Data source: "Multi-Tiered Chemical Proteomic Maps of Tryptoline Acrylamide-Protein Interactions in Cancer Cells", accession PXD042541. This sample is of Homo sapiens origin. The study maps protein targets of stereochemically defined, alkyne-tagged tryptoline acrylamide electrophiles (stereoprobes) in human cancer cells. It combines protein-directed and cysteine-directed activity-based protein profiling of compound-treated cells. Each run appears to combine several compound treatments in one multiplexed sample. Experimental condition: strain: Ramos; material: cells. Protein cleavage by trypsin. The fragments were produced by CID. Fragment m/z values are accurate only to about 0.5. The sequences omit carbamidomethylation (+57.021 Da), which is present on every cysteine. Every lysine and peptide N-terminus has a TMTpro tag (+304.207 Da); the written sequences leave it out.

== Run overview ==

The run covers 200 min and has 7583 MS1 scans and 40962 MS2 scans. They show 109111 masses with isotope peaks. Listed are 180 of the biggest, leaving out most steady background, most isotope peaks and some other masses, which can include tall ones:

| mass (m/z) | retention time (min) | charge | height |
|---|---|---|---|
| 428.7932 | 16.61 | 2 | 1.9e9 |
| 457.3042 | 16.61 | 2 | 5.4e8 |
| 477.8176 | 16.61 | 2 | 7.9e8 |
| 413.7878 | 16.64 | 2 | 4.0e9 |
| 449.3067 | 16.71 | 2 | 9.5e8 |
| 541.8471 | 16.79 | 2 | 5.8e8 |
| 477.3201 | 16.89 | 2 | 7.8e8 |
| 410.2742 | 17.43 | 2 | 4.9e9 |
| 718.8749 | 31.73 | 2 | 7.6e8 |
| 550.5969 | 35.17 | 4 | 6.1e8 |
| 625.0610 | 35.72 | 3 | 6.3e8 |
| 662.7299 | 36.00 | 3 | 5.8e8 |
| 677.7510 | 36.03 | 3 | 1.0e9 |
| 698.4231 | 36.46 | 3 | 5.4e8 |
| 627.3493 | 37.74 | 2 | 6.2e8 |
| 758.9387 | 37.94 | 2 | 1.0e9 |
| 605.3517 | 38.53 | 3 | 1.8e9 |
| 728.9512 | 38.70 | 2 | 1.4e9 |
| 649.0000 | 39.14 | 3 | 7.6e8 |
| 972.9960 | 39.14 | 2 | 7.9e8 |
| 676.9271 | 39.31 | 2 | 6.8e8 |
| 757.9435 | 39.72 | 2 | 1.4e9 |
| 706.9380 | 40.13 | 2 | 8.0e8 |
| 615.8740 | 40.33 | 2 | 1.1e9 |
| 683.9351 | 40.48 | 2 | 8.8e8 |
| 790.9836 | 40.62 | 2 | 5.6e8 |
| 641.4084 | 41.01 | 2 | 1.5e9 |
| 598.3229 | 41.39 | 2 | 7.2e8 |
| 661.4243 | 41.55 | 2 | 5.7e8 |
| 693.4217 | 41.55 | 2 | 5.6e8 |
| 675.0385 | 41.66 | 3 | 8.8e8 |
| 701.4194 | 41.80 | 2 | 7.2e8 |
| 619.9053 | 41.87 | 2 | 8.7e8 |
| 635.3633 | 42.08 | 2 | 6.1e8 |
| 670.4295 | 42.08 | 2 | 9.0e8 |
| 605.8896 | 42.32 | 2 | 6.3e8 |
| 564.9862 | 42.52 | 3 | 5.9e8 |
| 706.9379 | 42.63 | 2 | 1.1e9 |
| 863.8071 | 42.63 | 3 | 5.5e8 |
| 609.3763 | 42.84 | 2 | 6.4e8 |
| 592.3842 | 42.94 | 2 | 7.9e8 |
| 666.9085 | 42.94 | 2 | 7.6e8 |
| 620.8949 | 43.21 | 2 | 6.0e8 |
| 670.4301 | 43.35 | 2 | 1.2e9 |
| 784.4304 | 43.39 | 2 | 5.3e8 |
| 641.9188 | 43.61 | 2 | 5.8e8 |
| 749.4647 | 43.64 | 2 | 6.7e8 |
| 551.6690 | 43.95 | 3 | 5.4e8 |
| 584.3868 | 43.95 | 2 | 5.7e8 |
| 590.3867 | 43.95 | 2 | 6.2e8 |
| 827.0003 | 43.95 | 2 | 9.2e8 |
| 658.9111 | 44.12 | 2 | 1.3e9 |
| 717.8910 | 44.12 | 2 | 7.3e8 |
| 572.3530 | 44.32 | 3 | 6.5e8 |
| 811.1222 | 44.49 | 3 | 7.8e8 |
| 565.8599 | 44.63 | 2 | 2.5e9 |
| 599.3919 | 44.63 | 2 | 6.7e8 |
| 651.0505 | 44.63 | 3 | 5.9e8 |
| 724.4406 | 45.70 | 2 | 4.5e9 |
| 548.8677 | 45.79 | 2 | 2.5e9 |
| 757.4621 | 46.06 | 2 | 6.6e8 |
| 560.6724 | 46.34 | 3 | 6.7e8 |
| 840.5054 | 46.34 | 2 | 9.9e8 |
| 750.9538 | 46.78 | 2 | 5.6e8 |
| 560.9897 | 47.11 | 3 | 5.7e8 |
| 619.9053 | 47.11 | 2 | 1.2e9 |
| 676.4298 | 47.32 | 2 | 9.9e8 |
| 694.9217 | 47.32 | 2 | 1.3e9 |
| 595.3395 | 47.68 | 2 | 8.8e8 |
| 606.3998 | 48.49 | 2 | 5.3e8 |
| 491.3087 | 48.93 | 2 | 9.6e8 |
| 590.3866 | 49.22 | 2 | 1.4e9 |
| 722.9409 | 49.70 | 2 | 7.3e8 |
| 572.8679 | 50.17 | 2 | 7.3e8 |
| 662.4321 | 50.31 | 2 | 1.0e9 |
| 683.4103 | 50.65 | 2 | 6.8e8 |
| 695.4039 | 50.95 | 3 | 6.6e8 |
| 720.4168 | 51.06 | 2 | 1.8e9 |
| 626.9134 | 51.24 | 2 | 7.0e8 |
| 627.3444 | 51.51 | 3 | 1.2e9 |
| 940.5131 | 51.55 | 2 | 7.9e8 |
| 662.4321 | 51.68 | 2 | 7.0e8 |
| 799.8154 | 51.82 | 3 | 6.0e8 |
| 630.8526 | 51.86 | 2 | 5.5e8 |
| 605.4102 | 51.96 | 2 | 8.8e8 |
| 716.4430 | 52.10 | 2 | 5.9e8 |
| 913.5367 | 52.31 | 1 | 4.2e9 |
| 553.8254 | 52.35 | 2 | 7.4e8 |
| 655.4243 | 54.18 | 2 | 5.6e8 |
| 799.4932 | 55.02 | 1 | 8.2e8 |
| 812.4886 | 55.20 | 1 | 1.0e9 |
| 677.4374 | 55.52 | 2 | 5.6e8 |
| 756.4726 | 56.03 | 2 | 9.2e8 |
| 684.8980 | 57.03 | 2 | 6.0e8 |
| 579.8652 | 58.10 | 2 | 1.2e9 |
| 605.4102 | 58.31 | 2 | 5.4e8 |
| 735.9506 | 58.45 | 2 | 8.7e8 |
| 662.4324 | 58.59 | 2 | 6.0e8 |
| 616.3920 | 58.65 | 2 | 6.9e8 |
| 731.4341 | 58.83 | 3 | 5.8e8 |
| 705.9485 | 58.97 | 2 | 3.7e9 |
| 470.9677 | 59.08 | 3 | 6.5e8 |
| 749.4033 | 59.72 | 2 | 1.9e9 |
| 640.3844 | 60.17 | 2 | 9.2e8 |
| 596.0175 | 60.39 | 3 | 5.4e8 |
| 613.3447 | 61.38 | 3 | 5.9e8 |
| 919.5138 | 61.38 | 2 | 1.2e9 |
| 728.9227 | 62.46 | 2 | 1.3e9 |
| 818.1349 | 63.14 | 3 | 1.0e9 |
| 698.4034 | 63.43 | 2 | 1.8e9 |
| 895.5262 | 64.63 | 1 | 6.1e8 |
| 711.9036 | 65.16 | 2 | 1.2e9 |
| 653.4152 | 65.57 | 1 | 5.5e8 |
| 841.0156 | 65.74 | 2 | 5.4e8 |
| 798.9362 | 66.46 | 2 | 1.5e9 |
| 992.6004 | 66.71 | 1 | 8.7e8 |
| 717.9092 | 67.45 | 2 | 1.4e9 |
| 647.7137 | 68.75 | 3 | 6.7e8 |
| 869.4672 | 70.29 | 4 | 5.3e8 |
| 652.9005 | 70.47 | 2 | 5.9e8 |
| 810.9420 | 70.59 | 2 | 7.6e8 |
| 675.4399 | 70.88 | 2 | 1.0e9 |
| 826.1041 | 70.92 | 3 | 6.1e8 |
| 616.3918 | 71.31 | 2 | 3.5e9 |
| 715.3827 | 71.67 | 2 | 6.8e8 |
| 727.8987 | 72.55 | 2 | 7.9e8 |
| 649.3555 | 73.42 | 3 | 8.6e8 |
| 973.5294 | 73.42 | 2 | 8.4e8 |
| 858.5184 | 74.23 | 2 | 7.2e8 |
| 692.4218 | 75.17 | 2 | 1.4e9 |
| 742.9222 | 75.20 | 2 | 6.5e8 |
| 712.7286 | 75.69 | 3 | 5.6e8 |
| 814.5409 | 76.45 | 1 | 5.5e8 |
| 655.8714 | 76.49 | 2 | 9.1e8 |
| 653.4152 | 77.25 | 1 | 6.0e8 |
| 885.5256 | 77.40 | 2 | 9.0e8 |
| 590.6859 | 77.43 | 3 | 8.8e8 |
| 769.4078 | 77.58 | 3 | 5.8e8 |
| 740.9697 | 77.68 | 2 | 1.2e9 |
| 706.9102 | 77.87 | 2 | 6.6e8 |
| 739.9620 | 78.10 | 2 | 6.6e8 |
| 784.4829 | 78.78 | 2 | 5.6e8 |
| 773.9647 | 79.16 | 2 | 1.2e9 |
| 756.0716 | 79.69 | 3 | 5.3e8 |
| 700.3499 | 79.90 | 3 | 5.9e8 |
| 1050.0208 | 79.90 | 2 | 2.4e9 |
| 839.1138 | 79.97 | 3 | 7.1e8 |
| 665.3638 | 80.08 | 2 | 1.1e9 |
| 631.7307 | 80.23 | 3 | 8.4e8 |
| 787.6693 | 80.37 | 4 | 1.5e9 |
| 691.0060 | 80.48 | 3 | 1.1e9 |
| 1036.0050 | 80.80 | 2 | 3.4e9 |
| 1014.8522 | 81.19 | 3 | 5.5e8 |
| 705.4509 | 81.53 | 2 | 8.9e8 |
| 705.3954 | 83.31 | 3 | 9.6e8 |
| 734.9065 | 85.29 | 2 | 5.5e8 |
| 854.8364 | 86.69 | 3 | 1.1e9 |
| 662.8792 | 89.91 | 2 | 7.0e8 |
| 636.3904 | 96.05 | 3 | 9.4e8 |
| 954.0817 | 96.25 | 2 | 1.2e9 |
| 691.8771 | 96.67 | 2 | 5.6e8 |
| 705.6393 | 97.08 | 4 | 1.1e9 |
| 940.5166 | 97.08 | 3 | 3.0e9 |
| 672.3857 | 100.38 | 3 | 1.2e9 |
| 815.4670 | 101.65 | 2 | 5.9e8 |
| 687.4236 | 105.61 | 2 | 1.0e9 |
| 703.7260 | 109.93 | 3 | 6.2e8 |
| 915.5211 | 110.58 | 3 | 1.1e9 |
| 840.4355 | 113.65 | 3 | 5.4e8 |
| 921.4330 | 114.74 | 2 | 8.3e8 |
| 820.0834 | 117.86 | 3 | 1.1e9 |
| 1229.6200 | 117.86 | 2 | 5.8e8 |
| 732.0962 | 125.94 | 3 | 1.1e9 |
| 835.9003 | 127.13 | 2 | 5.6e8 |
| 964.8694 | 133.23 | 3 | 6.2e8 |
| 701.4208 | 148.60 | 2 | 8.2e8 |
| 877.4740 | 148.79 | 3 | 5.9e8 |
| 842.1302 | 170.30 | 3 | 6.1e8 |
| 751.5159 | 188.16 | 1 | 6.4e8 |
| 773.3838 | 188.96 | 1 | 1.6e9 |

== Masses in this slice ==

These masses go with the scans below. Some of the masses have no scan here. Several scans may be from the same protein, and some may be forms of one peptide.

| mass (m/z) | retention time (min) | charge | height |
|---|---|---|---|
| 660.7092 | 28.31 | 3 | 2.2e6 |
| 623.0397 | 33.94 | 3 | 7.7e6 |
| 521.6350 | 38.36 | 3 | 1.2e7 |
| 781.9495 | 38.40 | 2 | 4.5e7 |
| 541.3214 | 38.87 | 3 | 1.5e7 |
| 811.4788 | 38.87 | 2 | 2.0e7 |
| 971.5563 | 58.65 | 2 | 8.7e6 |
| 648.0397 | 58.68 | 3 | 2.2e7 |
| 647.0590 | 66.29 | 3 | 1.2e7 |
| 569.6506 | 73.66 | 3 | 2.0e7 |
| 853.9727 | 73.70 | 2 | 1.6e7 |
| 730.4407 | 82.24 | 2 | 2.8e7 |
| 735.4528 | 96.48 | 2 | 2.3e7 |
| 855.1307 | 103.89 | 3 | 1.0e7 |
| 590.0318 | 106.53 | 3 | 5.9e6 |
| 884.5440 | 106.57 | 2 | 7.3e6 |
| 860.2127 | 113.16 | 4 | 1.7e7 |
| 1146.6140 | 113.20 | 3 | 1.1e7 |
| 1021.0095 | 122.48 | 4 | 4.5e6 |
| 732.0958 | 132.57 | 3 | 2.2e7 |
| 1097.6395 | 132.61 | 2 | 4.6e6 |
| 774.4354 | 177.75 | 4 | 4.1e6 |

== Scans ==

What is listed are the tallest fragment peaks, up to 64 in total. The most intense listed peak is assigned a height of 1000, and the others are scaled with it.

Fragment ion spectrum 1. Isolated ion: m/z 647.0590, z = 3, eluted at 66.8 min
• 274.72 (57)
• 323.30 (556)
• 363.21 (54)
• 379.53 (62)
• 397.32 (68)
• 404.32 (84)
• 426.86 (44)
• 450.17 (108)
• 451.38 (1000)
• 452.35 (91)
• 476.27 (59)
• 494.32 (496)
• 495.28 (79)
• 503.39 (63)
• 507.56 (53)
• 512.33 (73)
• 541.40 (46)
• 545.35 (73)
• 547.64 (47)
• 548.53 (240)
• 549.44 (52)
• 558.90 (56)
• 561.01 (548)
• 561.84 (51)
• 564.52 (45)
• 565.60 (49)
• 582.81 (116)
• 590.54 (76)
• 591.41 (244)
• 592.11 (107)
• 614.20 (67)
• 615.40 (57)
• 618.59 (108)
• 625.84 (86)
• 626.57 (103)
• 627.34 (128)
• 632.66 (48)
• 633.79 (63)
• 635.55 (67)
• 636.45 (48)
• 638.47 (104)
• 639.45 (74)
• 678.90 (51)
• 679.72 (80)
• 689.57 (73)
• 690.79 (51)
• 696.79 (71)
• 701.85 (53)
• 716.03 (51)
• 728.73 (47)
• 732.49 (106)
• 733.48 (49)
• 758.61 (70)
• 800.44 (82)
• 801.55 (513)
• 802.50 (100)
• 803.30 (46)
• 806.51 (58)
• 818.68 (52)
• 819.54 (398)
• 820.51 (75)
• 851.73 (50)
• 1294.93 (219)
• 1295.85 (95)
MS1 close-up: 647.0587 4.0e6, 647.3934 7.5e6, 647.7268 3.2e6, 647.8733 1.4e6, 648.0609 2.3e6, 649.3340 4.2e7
What each peak is: 451.38 (y1), 548.53 (y2), 323.30 (y3(2+)), 758.61 (y4), 512.33 (y7(2+)), 561.01 (y8(2+)), 404.32 (b1), 503.39 (b2), 618.59 (b3), 732.49 (b4), 819.54 (b5), 507.56 (b7(2+)), 591.41 (b9(2+)), 1294.93 (b10), 801.55 (b5-H2O), 590.54 (a3), 452.35 (y1 isotope), 549.44 (y2 isotope), 733.48 (b4 isotope), 820.51 (b5 isotope), 1295.85 (b10 isotope)
Matches:
#1 VVDNSPPPALPPK [high, 99%]
Source protein: Rap guanine nucleotide exchange factor 1 (RAPGEF1, Q13905)

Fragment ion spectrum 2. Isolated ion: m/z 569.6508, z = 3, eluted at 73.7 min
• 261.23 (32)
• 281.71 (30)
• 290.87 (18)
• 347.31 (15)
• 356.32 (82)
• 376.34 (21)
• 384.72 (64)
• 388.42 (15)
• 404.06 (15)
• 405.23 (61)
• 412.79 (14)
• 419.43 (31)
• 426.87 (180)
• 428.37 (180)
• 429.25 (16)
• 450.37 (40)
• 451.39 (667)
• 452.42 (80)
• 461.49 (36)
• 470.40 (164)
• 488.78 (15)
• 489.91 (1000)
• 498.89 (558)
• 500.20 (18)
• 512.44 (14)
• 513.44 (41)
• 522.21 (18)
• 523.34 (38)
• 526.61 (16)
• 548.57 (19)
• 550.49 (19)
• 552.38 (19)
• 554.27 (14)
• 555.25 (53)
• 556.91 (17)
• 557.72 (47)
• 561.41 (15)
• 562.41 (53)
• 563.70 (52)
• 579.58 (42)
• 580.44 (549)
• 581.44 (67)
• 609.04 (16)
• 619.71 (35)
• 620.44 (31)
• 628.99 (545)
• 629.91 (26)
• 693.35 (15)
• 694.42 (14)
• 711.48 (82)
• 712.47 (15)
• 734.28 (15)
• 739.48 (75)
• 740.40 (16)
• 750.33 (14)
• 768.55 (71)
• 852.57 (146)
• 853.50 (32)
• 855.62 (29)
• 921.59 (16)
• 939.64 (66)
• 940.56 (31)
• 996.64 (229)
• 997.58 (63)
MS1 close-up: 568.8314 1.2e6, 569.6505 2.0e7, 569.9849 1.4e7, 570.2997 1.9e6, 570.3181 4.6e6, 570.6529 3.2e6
What each peak is: 451.39 (y1), 580.44 (y2), 711.48 (y3), 356.32 (y3(2+)), 768.55 (y4), 855.62 (y5), 428.37 (y5(2+)), 376.34 (b1), 523.34 (b2), 739.48 (b4), 852.57 (b5), 426.87 (b5(2+)), 939.64 (b6), 470.40 (b6(2+)), 996.64 (b7), 498.89 (b7(2+)), 628.99 (b9(2+)), 562.41 (y2-H2O), 489.91 (b7-H2O(2+)), 452.42 (y1 isotope), 581.44 (y2 isotope), 712.47 (y3 isotope), 740.40 (b4 isotope), 853.50 (b5 isotope), 940.56 (b6 isotope), 997.58 (b7 isotope)
Matches:
#1 AFSEISGMEK [high, 99%]
Source protein: Kinesin-like protein KIF15 (KIF15, Q9NS87)

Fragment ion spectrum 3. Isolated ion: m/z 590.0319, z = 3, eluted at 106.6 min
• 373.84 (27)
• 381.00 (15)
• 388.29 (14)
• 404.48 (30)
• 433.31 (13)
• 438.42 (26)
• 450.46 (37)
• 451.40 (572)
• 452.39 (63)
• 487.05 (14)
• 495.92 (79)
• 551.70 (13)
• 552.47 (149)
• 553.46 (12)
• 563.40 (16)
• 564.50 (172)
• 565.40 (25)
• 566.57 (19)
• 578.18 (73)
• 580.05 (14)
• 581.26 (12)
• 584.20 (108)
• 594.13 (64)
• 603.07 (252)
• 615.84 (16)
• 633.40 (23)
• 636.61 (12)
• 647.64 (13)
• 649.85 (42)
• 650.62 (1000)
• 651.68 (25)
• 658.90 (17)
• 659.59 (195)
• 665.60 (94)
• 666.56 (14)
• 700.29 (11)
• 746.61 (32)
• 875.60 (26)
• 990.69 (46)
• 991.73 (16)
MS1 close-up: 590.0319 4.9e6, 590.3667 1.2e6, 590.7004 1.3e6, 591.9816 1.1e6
What each peak is: 451.40 (y1), 564.50 (y2), 665.60 (y3), 404.48 (b1), 633.40 (b3), 746.61 (b4), 875.60 (b5), 990.69 (b6), 495.92 (b6(2+)), 552.47 (b7(2+)), 603.07 (b8(2+)), 659.59 (b9(2+)), 594.13 (b8-H2O(2+)), 650.62 (b9-H2O(2+)), 584.20 (precursor-H2O(3+)), 452.39 (y1 isotope), 565.40 (y2 isotope), 666.56 (y3 isotope), 991.73 (b6 isotope)
Matches:
#1 VTQLEDLTLK [high, 99%]
Source protein: Kinesin-like protein KIF15 (KIF15, Q9NS87)

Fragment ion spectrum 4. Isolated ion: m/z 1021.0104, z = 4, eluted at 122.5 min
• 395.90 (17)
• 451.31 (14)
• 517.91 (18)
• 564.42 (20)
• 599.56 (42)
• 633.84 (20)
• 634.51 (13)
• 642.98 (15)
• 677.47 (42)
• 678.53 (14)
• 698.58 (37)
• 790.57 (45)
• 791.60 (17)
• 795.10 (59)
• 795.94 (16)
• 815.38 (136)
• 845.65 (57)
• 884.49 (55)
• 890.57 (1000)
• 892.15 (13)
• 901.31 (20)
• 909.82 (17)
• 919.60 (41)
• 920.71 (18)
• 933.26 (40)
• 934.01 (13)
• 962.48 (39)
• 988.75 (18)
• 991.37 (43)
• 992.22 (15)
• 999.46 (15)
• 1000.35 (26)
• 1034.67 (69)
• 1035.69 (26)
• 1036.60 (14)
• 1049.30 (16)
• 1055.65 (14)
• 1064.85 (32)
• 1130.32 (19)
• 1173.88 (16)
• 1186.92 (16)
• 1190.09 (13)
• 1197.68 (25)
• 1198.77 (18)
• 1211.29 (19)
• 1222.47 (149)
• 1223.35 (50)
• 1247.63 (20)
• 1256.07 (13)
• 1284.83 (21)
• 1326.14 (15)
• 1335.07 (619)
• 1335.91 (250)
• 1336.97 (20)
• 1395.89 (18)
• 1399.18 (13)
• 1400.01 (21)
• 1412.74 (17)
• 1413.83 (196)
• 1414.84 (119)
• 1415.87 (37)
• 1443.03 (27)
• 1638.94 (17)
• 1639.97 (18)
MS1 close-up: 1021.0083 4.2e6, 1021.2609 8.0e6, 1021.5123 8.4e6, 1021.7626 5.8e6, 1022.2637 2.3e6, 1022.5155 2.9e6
What each peak is: 795.10 (y10(2+)), 845.65 (y11(2+)), 991.37 (y13(2+)), 1064.85 (y14(2+)), 1222.47 (y17(2+)), 815.38 (y17(3+)), 1335.07 (y19(2+)), 890.57 (y19(3+)), 933.26 (y20(3+)), 1443.03 (y21(2+)), 962.48 (y21(3+)), 677.47 (b3), 790.57 (b4), 919.60 (b5), 1034.67 (b6), 1197.68 (b7), 1284.83 (b8), 1413.83 (b9), 678.53 (b3 isotope), 791.60 (b4 isotope), 920.71 (b5 isotope), 1035.69 (b6 isotope), 1198.77 (b7 isotope), 1414.84 (b9 isotope)
Matches:
#1 MQLLEDYSEPQPSMFYQTPQNEHIYQQK [high, 99%]
Source protein: Rap guanine nucleotide exchange factor 1 (RAPGEF1, Q13905)

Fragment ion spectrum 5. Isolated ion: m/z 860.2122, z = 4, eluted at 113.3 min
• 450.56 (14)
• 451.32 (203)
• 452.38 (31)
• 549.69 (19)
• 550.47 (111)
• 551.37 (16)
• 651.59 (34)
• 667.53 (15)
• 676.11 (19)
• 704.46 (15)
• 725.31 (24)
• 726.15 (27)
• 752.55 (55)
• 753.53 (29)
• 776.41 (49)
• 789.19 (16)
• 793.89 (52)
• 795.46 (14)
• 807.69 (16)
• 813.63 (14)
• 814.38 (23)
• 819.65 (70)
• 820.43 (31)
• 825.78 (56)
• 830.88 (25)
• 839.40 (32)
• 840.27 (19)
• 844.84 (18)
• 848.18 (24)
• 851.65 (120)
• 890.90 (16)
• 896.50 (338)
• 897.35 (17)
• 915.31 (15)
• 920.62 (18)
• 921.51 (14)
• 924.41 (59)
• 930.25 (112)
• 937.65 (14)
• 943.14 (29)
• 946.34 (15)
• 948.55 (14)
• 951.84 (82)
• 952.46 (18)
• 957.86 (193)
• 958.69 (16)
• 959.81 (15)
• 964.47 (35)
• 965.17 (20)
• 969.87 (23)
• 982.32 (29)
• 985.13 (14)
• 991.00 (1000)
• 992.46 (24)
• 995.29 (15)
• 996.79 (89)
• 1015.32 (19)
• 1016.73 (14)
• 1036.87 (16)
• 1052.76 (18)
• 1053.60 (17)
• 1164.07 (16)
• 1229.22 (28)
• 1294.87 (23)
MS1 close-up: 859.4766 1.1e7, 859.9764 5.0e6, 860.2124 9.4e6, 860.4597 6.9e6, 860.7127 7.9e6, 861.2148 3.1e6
What each peak is: 451.32 (y1), 550.47 (y2), 651.59 (y3), 752.55 (y4), 851.65 (y5), 452.38 (y1 isotope), 551.37 (y2 isotope), 753.53 (y4 isotope)
Matches:
#1 WSDQVMLEGVNSEDKEMVTTVK [fairly high, 90%]
Source protein: Rap guanine nucleotide exchange factor 1 (RAPGEF1, Q13905)

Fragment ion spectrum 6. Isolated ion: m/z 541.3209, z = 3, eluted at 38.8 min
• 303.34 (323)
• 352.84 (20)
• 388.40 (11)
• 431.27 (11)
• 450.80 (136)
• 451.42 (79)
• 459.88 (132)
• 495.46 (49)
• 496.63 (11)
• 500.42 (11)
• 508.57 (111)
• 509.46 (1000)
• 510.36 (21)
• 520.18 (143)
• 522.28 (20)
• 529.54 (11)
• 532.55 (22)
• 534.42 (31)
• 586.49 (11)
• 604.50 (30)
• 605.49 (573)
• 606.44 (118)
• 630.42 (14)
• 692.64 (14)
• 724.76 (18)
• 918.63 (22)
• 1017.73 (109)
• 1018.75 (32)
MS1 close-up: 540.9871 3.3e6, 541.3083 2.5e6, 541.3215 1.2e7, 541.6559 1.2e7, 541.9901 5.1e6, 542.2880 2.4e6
What each peak is: 451.42 (y1), 508.57 (y2), 605.49 (y3), 303.34 (y3(2+)), 604.50 (b3), 918.63 (b7), 459.88 (b7(2+)), 1017.73 (b8), 509.46 (b8(2+)), 450.80 (b7-H2O(2+)), 606.44 (y3 isotope)
Matches:
#1 DPSAVSGVPGK [high, 99%]
Source protein: Rap guanine nucleotide exchange factor 1 (RAPGEF1, Q13905)

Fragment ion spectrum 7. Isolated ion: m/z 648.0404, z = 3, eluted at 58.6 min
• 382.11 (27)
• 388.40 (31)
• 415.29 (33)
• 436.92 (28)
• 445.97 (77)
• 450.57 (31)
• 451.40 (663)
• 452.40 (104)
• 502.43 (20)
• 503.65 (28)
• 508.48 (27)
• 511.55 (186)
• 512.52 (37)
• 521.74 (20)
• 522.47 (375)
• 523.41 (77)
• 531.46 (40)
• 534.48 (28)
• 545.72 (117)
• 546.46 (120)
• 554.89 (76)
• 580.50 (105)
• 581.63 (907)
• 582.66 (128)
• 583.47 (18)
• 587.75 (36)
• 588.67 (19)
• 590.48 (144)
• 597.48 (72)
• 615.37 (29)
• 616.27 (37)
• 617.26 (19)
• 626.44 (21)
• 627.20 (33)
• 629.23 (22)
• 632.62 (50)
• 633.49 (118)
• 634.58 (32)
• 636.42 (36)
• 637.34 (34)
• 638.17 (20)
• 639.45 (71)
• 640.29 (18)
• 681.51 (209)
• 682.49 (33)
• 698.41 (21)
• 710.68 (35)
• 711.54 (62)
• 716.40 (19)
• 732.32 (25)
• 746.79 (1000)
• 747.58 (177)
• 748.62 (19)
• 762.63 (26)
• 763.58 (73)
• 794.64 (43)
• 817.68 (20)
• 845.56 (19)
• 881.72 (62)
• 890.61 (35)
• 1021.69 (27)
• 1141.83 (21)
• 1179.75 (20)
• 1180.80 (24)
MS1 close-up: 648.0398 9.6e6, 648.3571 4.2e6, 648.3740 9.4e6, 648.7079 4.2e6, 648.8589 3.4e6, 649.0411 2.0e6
What each peak is: 451.40 (y1), 522.47 (y2), 763.58 (y4), 1180.80 (y8), 633.49 (b3), 762.63 (b4), 890.61 (b5), 1021.69 (b6), 511.55 (b6(2+)), 554.89 (b7(2+)), 1179.75 (b8), 590.48 (b8(2+)), 746.79 (b11(2+)), 545.72 (b7-H2O(2+)), 581.63 (b8-H2O(2+)), 452.40 (y1 isotope), 523.41 (y2 isotope), 634.58 (b3 isotope)
Matches:
#1 TVQEQMSALQAK [high, 99%]
Source protein: Kinesin-like protein KIF15 (KIF15, Q9NS87)

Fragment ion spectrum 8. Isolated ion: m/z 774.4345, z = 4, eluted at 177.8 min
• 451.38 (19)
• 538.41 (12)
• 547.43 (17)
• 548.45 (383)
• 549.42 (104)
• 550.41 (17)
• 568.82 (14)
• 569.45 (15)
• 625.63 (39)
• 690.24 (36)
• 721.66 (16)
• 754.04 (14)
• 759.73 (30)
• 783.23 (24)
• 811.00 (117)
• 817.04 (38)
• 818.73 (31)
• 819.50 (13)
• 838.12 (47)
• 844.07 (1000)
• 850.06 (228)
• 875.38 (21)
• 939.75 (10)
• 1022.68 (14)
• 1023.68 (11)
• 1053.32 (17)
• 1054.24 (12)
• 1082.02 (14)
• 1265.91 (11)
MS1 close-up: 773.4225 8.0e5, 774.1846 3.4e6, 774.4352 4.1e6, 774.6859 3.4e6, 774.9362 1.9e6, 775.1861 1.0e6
What each peak is: 548.45 (y2), 625.63 (b10(2+)), 818.73 (b13(2+)), 875.38 (b14(2+)), 549.42 (y2 isotope)
Matches:
#1 ASLDSMLGGLEQELQDLGIATVPK picked at isotope +1 [low, 55%]
Source protein: Leupaxin (LPXN, O60711), if the peptide is right

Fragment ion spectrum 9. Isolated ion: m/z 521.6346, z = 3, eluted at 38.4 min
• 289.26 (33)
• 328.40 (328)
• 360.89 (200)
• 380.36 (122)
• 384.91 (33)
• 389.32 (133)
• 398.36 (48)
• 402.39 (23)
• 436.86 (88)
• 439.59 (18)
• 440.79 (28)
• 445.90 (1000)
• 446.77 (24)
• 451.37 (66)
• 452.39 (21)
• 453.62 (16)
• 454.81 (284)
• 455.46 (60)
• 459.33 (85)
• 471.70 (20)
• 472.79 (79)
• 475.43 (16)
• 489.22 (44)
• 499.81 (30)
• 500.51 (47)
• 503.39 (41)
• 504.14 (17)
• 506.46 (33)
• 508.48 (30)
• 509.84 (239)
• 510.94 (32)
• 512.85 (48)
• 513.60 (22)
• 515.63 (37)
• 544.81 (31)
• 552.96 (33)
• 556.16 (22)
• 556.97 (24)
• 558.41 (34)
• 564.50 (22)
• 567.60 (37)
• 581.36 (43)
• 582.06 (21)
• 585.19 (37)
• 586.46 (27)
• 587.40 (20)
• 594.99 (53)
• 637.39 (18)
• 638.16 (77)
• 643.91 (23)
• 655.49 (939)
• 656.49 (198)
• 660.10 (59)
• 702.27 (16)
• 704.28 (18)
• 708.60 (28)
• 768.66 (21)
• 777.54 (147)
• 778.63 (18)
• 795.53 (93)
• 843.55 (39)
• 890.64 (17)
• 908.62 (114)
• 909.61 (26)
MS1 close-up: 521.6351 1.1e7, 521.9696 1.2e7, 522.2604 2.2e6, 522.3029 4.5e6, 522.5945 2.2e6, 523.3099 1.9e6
What each peak is: 289.26 (y2), 402.39 (y3), 459.33 (y4), 558.41 (y5), 655.49 (y6), 328.40 (y6(2+)), 768.66 (y7), 384.91 (y7(2+)), 500.51 (y10(2+)), 564.50 (b3), 708.60 (b5), 795.53 (b6), 908.62 (b7), 454.81 (b7(2+)), 777.54 (b6-H2O), 389.32 (b6-H2O(2+)), 445.90 (b7-H2O(2+)), 656.49 (y6 isotope), 778.63 (b6-H2O isotope), 909.61 (b7 isotope)
Matches:
#1 ATSGSSLPVGINR [high, 99%]
Source protein: Rap guanine nucleotide exchange factor 1 (RAPGEF1, Q13905)

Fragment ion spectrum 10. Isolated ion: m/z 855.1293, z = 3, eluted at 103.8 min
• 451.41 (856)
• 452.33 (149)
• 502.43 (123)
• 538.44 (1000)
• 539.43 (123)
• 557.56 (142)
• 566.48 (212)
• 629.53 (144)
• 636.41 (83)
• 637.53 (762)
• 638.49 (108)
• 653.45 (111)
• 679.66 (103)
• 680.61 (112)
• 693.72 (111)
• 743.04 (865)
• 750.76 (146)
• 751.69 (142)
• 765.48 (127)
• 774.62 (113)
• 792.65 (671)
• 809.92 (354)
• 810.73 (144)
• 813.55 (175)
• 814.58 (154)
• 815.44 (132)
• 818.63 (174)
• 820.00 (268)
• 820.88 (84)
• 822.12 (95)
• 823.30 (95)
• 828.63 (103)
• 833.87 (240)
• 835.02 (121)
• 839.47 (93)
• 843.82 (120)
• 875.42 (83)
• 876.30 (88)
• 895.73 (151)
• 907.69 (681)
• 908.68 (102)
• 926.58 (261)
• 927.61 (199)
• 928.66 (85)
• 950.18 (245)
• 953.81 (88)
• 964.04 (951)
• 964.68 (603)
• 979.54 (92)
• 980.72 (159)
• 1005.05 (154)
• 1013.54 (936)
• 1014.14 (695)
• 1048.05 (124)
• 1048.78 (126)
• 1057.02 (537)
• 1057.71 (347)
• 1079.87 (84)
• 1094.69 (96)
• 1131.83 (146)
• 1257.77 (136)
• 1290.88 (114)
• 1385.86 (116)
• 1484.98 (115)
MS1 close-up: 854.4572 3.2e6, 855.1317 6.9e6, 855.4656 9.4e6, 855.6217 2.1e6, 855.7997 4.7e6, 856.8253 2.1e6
What each peak is: 451.41 (y1), 538.44 (y2), 637.53 (y3), 750.76 (y4), 980.72 (y6), 1079.87 (y7), 566.48 (b2), 765.48 (b4), 1094.69 (b7), 1257.77 (b8), 629.53 (b8(2+)), 1385.86 (b9), 693.72 (b9(2+)), 1484.98 (b10), 743.04 (b10(2+)), 792.65 (b11(2+)), 907.69 (b13(2+)), 1013.54 (b15(2+)), 1057.02 (b16(2+)), 964.04 (y14(2+) or b14(2+)), 452.33 (y1 isotope), 539.43 (y2 isotope), 638.49 (y3 isotope)
Matches:
#1 NFAQSNQYQVVDDIVSK [high, 99%]
Source protein: Protein DBF4 homolog A (DBF4, Q9UBU7)

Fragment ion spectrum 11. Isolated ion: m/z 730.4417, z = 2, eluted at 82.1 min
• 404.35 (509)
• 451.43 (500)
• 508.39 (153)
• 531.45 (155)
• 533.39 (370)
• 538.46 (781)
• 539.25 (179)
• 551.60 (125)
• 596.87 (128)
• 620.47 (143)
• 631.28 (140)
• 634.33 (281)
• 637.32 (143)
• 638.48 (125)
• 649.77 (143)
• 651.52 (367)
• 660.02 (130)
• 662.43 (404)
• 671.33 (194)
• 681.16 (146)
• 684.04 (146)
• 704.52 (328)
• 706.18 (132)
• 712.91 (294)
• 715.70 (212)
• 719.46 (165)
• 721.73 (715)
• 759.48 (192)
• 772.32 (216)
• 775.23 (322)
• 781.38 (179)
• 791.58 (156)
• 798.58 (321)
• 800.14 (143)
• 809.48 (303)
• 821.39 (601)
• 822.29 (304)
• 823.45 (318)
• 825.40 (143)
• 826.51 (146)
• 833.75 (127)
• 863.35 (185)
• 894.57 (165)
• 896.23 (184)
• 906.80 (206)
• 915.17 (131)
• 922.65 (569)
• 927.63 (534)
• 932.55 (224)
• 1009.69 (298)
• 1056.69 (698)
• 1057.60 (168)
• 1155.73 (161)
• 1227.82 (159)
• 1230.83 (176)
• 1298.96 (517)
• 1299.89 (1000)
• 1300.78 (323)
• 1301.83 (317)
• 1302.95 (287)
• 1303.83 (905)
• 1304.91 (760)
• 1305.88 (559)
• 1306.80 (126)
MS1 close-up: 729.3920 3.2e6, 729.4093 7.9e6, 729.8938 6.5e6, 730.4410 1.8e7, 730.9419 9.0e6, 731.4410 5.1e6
What each peak is: 451.43 (y1), 538.46 (y2), 651.52 (y3), 798.58 (y4), 927.63 (y5), 1056.69 (y6), 404.35 (b1), 533.39 (b2), 662.43 (b3), 809.48 (b4), 922.65 (b5), 1009.69 (b6), 791.58 (b4-H2O), 894.57 (a5), 721.73 (precursor-H2O(2+)), 1057.60 (y6 isotope)
Matches:
#1 VEEFLSK [high, 99%]
Source protein: Protein DBF4 homolog A (DBF4, Q9UBU7)

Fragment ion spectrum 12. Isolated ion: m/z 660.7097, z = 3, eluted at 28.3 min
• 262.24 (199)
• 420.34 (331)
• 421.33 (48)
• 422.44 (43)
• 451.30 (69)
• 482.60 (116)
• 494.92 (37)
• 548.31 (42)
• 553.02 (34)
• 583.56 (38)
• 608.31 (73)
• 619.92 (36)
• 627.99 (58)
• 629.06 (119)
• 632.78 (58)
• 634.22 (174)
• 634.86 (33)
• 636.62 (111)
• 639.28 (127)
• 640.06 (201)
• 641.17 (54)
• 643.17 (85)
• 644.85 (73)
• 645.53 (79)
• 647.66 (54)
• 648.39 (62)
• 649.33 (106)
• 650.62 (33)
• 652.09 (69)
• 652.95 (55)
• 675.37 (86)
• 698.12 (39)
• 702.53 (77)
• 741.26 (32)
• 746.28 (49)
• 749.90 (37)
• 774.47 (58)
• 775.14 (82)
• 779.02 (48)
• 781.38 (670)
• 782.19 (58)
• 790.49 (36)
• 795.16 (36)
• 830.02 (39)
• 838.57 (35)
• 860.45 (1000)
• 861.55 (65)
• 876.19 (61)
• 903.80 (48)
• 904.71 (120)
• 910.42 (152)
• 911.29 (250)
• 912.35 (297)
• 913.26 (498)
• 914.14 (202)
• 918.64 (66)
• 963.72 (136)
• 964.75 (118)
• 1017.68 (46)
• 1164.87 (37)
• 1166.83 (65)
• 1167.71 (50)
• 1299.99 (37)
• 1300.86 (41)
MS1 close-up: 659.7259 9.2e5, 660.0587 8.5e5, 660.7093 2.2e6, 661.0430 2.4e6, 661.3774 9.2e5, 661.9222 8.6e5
Against scan 6, this peptide measures about 358.17 Da heavier. The peaks in common include that scan's b7 and b8. Shifted by that mass, divided by the ion's charge: that scan's y3 to 963.72 (y6 here), y3(2+) to 482.60 (y6(2+) here).
What each peak is: 262.24 (y2), 963.72 (y6), 482.60 (y6(2+)), 781.38 (y13(2+)), 420.34 (b1), 675.37 (b4), 774.47 (b5), 918.64 (b7), 1017.68 (b8), 860.45 (b12(2+)), 903.80 (b13(2+)), 421.33 (b1 isotope)
Matches:
#1 DPSAVSGVPGKDSR [high, 99%]
Source protein: Rap guanine nucleotide exchange factor 1 (RAPGEF1, Q13905)

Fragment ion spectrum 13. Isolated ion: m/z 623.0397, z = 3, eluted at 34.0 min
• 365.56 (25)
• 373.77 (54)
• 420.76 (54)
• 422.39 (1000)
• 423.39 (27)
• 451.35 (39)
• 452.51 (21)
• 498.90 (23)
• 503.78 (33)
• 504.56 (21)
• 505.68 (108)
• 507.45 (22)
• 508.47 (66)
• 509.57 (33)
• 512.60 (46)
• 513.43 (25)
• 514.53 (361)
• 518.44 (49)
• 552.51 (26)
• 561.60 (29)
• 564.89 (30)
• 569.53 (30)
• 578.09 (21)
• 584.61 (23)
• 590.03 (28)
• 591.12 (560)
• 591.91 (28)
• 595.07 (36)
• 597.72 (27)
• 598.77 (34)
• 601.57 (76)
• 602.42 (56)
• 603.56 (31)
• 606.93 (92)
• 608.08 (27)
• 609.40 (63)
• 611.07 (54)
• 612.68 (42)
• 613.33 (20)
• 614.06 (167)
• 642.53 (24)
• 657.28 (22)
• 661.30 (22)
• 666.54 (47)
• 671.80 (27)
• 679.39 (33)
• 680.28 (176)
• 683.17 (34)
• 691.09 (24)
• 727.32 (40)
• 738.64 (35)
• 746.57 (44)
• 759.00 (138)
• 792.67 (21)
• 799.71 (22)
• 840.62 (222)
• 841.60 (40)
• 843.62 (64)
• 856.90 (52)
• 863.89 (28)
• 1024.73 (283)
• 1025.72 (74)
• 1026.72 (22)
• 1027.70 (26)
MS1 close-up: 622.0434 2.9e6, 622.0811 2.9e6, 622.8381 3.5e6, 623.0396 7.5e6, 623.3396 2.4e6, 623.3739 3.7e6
What each peak is: 451.35 (y1), 843.62 (y5), 422.39 (y5(2+)), 1027.70 (y7), 514.53 (y7(2+)), 518.44 (b3), 840.62 (b6), 1024.73 (b8), 505.68 (y7-H2O(2+)), 841.60 (b6 isotope), 1025.72 (b8 isotope)
Matches:
#1 AAAPPQPSPPPTK [high, 99%]
Source protein: Transcription initiation factor TFIID subunit 6 (TAF6, P49848)

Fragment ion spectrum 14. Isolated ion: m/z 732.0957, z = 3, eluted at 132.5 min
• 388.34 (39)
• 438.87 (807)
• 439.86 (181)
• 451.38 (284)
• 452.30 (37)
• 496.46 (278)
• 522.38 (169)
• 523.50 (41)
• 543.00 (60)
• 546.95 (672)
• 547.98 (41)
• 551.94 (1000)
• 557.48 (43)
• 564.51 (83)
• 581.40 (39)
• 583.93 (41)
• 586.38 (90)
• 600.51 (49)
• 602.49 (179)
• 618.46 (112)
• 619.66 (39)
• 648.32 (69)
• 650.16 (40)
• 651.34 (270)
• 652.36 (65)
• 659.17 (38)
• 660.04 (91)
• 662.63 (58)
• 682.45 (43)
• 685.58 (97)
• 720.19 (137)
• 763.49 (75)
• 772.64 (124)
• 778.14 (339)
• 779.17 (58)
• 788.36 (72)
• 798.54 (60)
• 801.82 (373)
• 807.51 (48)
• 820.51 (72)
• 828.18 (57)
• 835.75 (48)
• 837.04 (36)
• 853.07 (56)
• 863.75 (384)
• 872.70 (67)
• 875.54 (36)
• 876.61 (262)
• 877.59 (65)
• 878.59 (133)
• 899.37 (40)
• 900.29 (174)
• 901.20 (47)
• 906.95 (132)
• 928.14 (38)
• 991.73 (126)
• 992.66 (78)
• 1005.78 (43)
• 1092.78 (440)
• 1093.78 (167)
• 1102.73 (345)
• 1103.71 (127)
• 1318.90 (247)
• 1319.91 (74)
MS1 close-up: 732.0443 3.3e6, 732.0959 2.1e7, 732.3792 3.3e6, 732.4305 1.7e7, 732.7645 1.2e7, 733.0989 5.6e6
What each peak is: 451.38 (y1), 522.38 (y2), 876.61 (y6), 438.87 (y6(2+)), 1102.73 (y8), 551.94 (y8(2+)), 602.49 (y9(2+)), 659.17 (y10(2+)), 618.46 (b3), 878.59 (b5), 991.73 (b6), 496.46 (b6(2+)), 1092.78 (b7), 546.95 (b7(2+)), 1318.90 (b9), 660.04 (b9(2+)), 772.64 (b12(2+)), 837.04 (b13(2+)), 600.51 (b3-H2O), 586.38 (b8-H2O(2+)), 763.49 (b12-H2O(2+)), 828.18 (b13-H2O(2+)), 863.75 (b14-H2O(2+)), 452.30 (y1 isotope), 523.50 (y2 isotope), 877.59 (y6 isotope), 992.66 (b6 isotope), 1093.78 (b7 isotope), 1103.71 (y8 isotope), 1319.91 (b9 isotope)
Matches:
#1 ELALFLTPEPGAEAK [high, 99%]
Source protein: Breast carcinoma-amplified sequence 4 (BCAS4, Q8TDM0)

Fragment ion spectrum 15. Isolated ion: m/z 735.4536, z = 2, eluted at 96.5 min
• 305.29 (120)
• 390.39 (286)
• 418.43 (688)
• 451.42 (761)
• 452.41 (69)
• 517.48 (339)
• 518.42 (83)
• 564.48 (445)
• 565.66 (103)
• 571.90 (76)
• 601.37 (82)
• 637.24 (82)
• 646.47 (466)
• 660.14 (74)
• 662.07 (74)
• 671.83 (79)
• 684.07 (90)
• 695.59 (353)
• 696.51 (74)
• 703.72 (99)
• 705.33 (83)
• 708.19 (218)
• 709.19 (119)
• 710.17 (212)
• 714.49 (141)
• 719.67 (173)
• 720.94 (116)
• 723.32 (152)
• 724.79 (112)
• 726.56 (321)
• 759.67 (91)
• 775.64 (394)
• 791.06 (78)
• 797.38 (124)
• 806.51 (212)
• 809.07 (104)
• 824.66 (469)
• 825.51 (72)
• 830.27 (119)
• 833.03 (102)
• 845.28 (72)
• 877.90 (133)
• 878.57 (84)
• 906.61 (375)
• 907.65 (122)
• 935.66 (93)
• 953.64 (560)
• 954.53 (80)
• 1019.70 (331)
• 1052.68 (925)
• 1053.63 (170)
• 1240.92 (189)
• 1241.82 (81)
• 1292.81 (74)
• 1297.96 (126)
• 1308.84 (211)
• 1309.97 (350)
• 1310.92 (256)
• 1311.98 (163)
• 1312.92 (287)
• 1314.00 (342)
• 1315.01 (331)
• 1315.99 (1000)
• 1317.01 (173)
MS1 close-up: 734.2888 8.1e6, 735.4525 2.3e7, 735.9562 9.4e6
What each peak is: 451.42 (y1), 564.48 (y2), 695.59 (y3), 824.66 (y4), 953.64 (y5), 1052.68 (y6), 418.43 (b1), 517.48 (b2), 646.47 (b3), 775.64 (b4), 906.61 (b5), 1019.70 (b6), 935.66 (y5-H2O), 390.39 (a1), 878.57 (a5), 726.56 (precursor-H2O(2+)), 452.41 (y1 isotope), 518.42 (b2 isotope), 565.66 (y2 isotope), 696.51 (y3 isotope), 825.51 (y4 isotope), 907.65 (b5 isotope), 954.53 (y5 isotope), 1053.63 (y6 isotope)
Matches:
#1 IVEEMLK [high, 99%]
Source protein: Kinesin-like protein KIF15 (KIF15, Q9NS87)

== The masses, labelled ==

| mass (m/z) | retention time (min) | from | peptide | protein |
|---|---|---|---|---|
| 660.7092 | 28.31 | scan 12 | DPSAVSGVPGKDSR | RAPGEF1 |
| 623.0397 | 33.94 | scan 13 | AAAPPQPSPPPTK | TAF6 |
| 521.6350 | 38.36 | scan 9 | ATSGSSLPVGINR | RAPGEF1 |
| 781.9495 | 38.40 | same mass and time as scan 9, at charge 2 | ATSGSSLPVGINR | RAPGEF1 |
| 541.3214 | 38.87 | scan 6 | DPSAVSGVPGK | RAPGEF1 |
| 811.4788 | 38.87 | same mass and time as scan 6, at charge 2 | DPSAVSGVPGK | RAPGEF1 |
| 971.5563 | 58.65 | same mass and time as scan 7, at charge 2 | TVQEQMSALQAK | KIF15 |
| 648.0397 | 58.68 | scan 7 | TVQEQMSALQAK | KIF15 |
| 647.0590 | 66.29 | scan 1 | VVDNSPPPALPPK | RAPGEF1 |
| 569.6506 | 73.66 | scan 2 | AFSEISGMEK | KIF15 |
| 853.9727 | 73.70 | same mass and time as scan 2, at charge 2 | AFSEISGMEK | KIF15 |
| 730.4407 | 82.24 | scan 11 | VEEFLSK | DBF4 |
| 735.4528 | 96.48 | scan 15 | IVEEMLK | KIF15 |
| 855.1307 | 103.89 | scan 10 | NFAQSNQYQVVDDIVSK | DBF4 |
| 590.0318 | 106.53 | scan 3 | VTQLEDLTLK | KIF15 |
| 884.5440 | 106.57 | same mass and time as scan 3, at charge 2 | VTQLEDLTLK | KIF15 |
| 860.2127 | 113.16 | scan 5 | WSDQVMLEGVNSEDKEMVTTVK | RAPGEF1 |
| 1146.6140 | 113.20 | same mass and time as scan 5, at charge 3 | WSDQVMLEGVNSEDKEMVTTVK | RAPGEF1 |
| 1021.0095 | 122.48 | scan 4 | MQLLEDYSEPQPSMFYQTPQNEHIYQQK | RAPGEF1 |
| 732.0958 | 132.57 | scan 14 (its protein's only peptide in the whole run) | ELALFLTPEPGAEAK | BCAS4 (rests on one peptide) |
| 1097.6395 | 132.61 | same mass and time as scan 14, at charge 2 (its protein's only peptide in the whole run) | ELALFLTPEPGAEAK | BCAS4 (rests on one peptide) |
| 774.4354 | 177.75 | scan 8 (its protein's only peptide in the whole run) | ASLDSMLGGLEQELQDLGIATVPK picked at isotope +1 (uncertain) | LPXN, if the peptide is right (rests on one peptide) |

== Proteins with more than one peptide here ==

- Scans 1, 4, 5, 6, 9 and 12: 6 peptides of Rap guanine nucleotide exchange factor 1 (RAPGEF1, Q13905). These scans cover residues 168-189, 277-289, 309-321, 555-582 and 630-643 of its 1077 residues.
- Scans 2, 3, 7 and 15: 4 peptides of Kinesin-like protein KIF15 (KIF15, Q9NS87). These scans cover residues 439-448, 550-559, 721-732 and 1259-1265 of its 1388 residues.
- Scans 10 and 11: 2 peptides of Protein DBF4 homolog A (DBF4, Q9UBU7). These scans cover residues 75-81 and 317-333 of its 674 residues.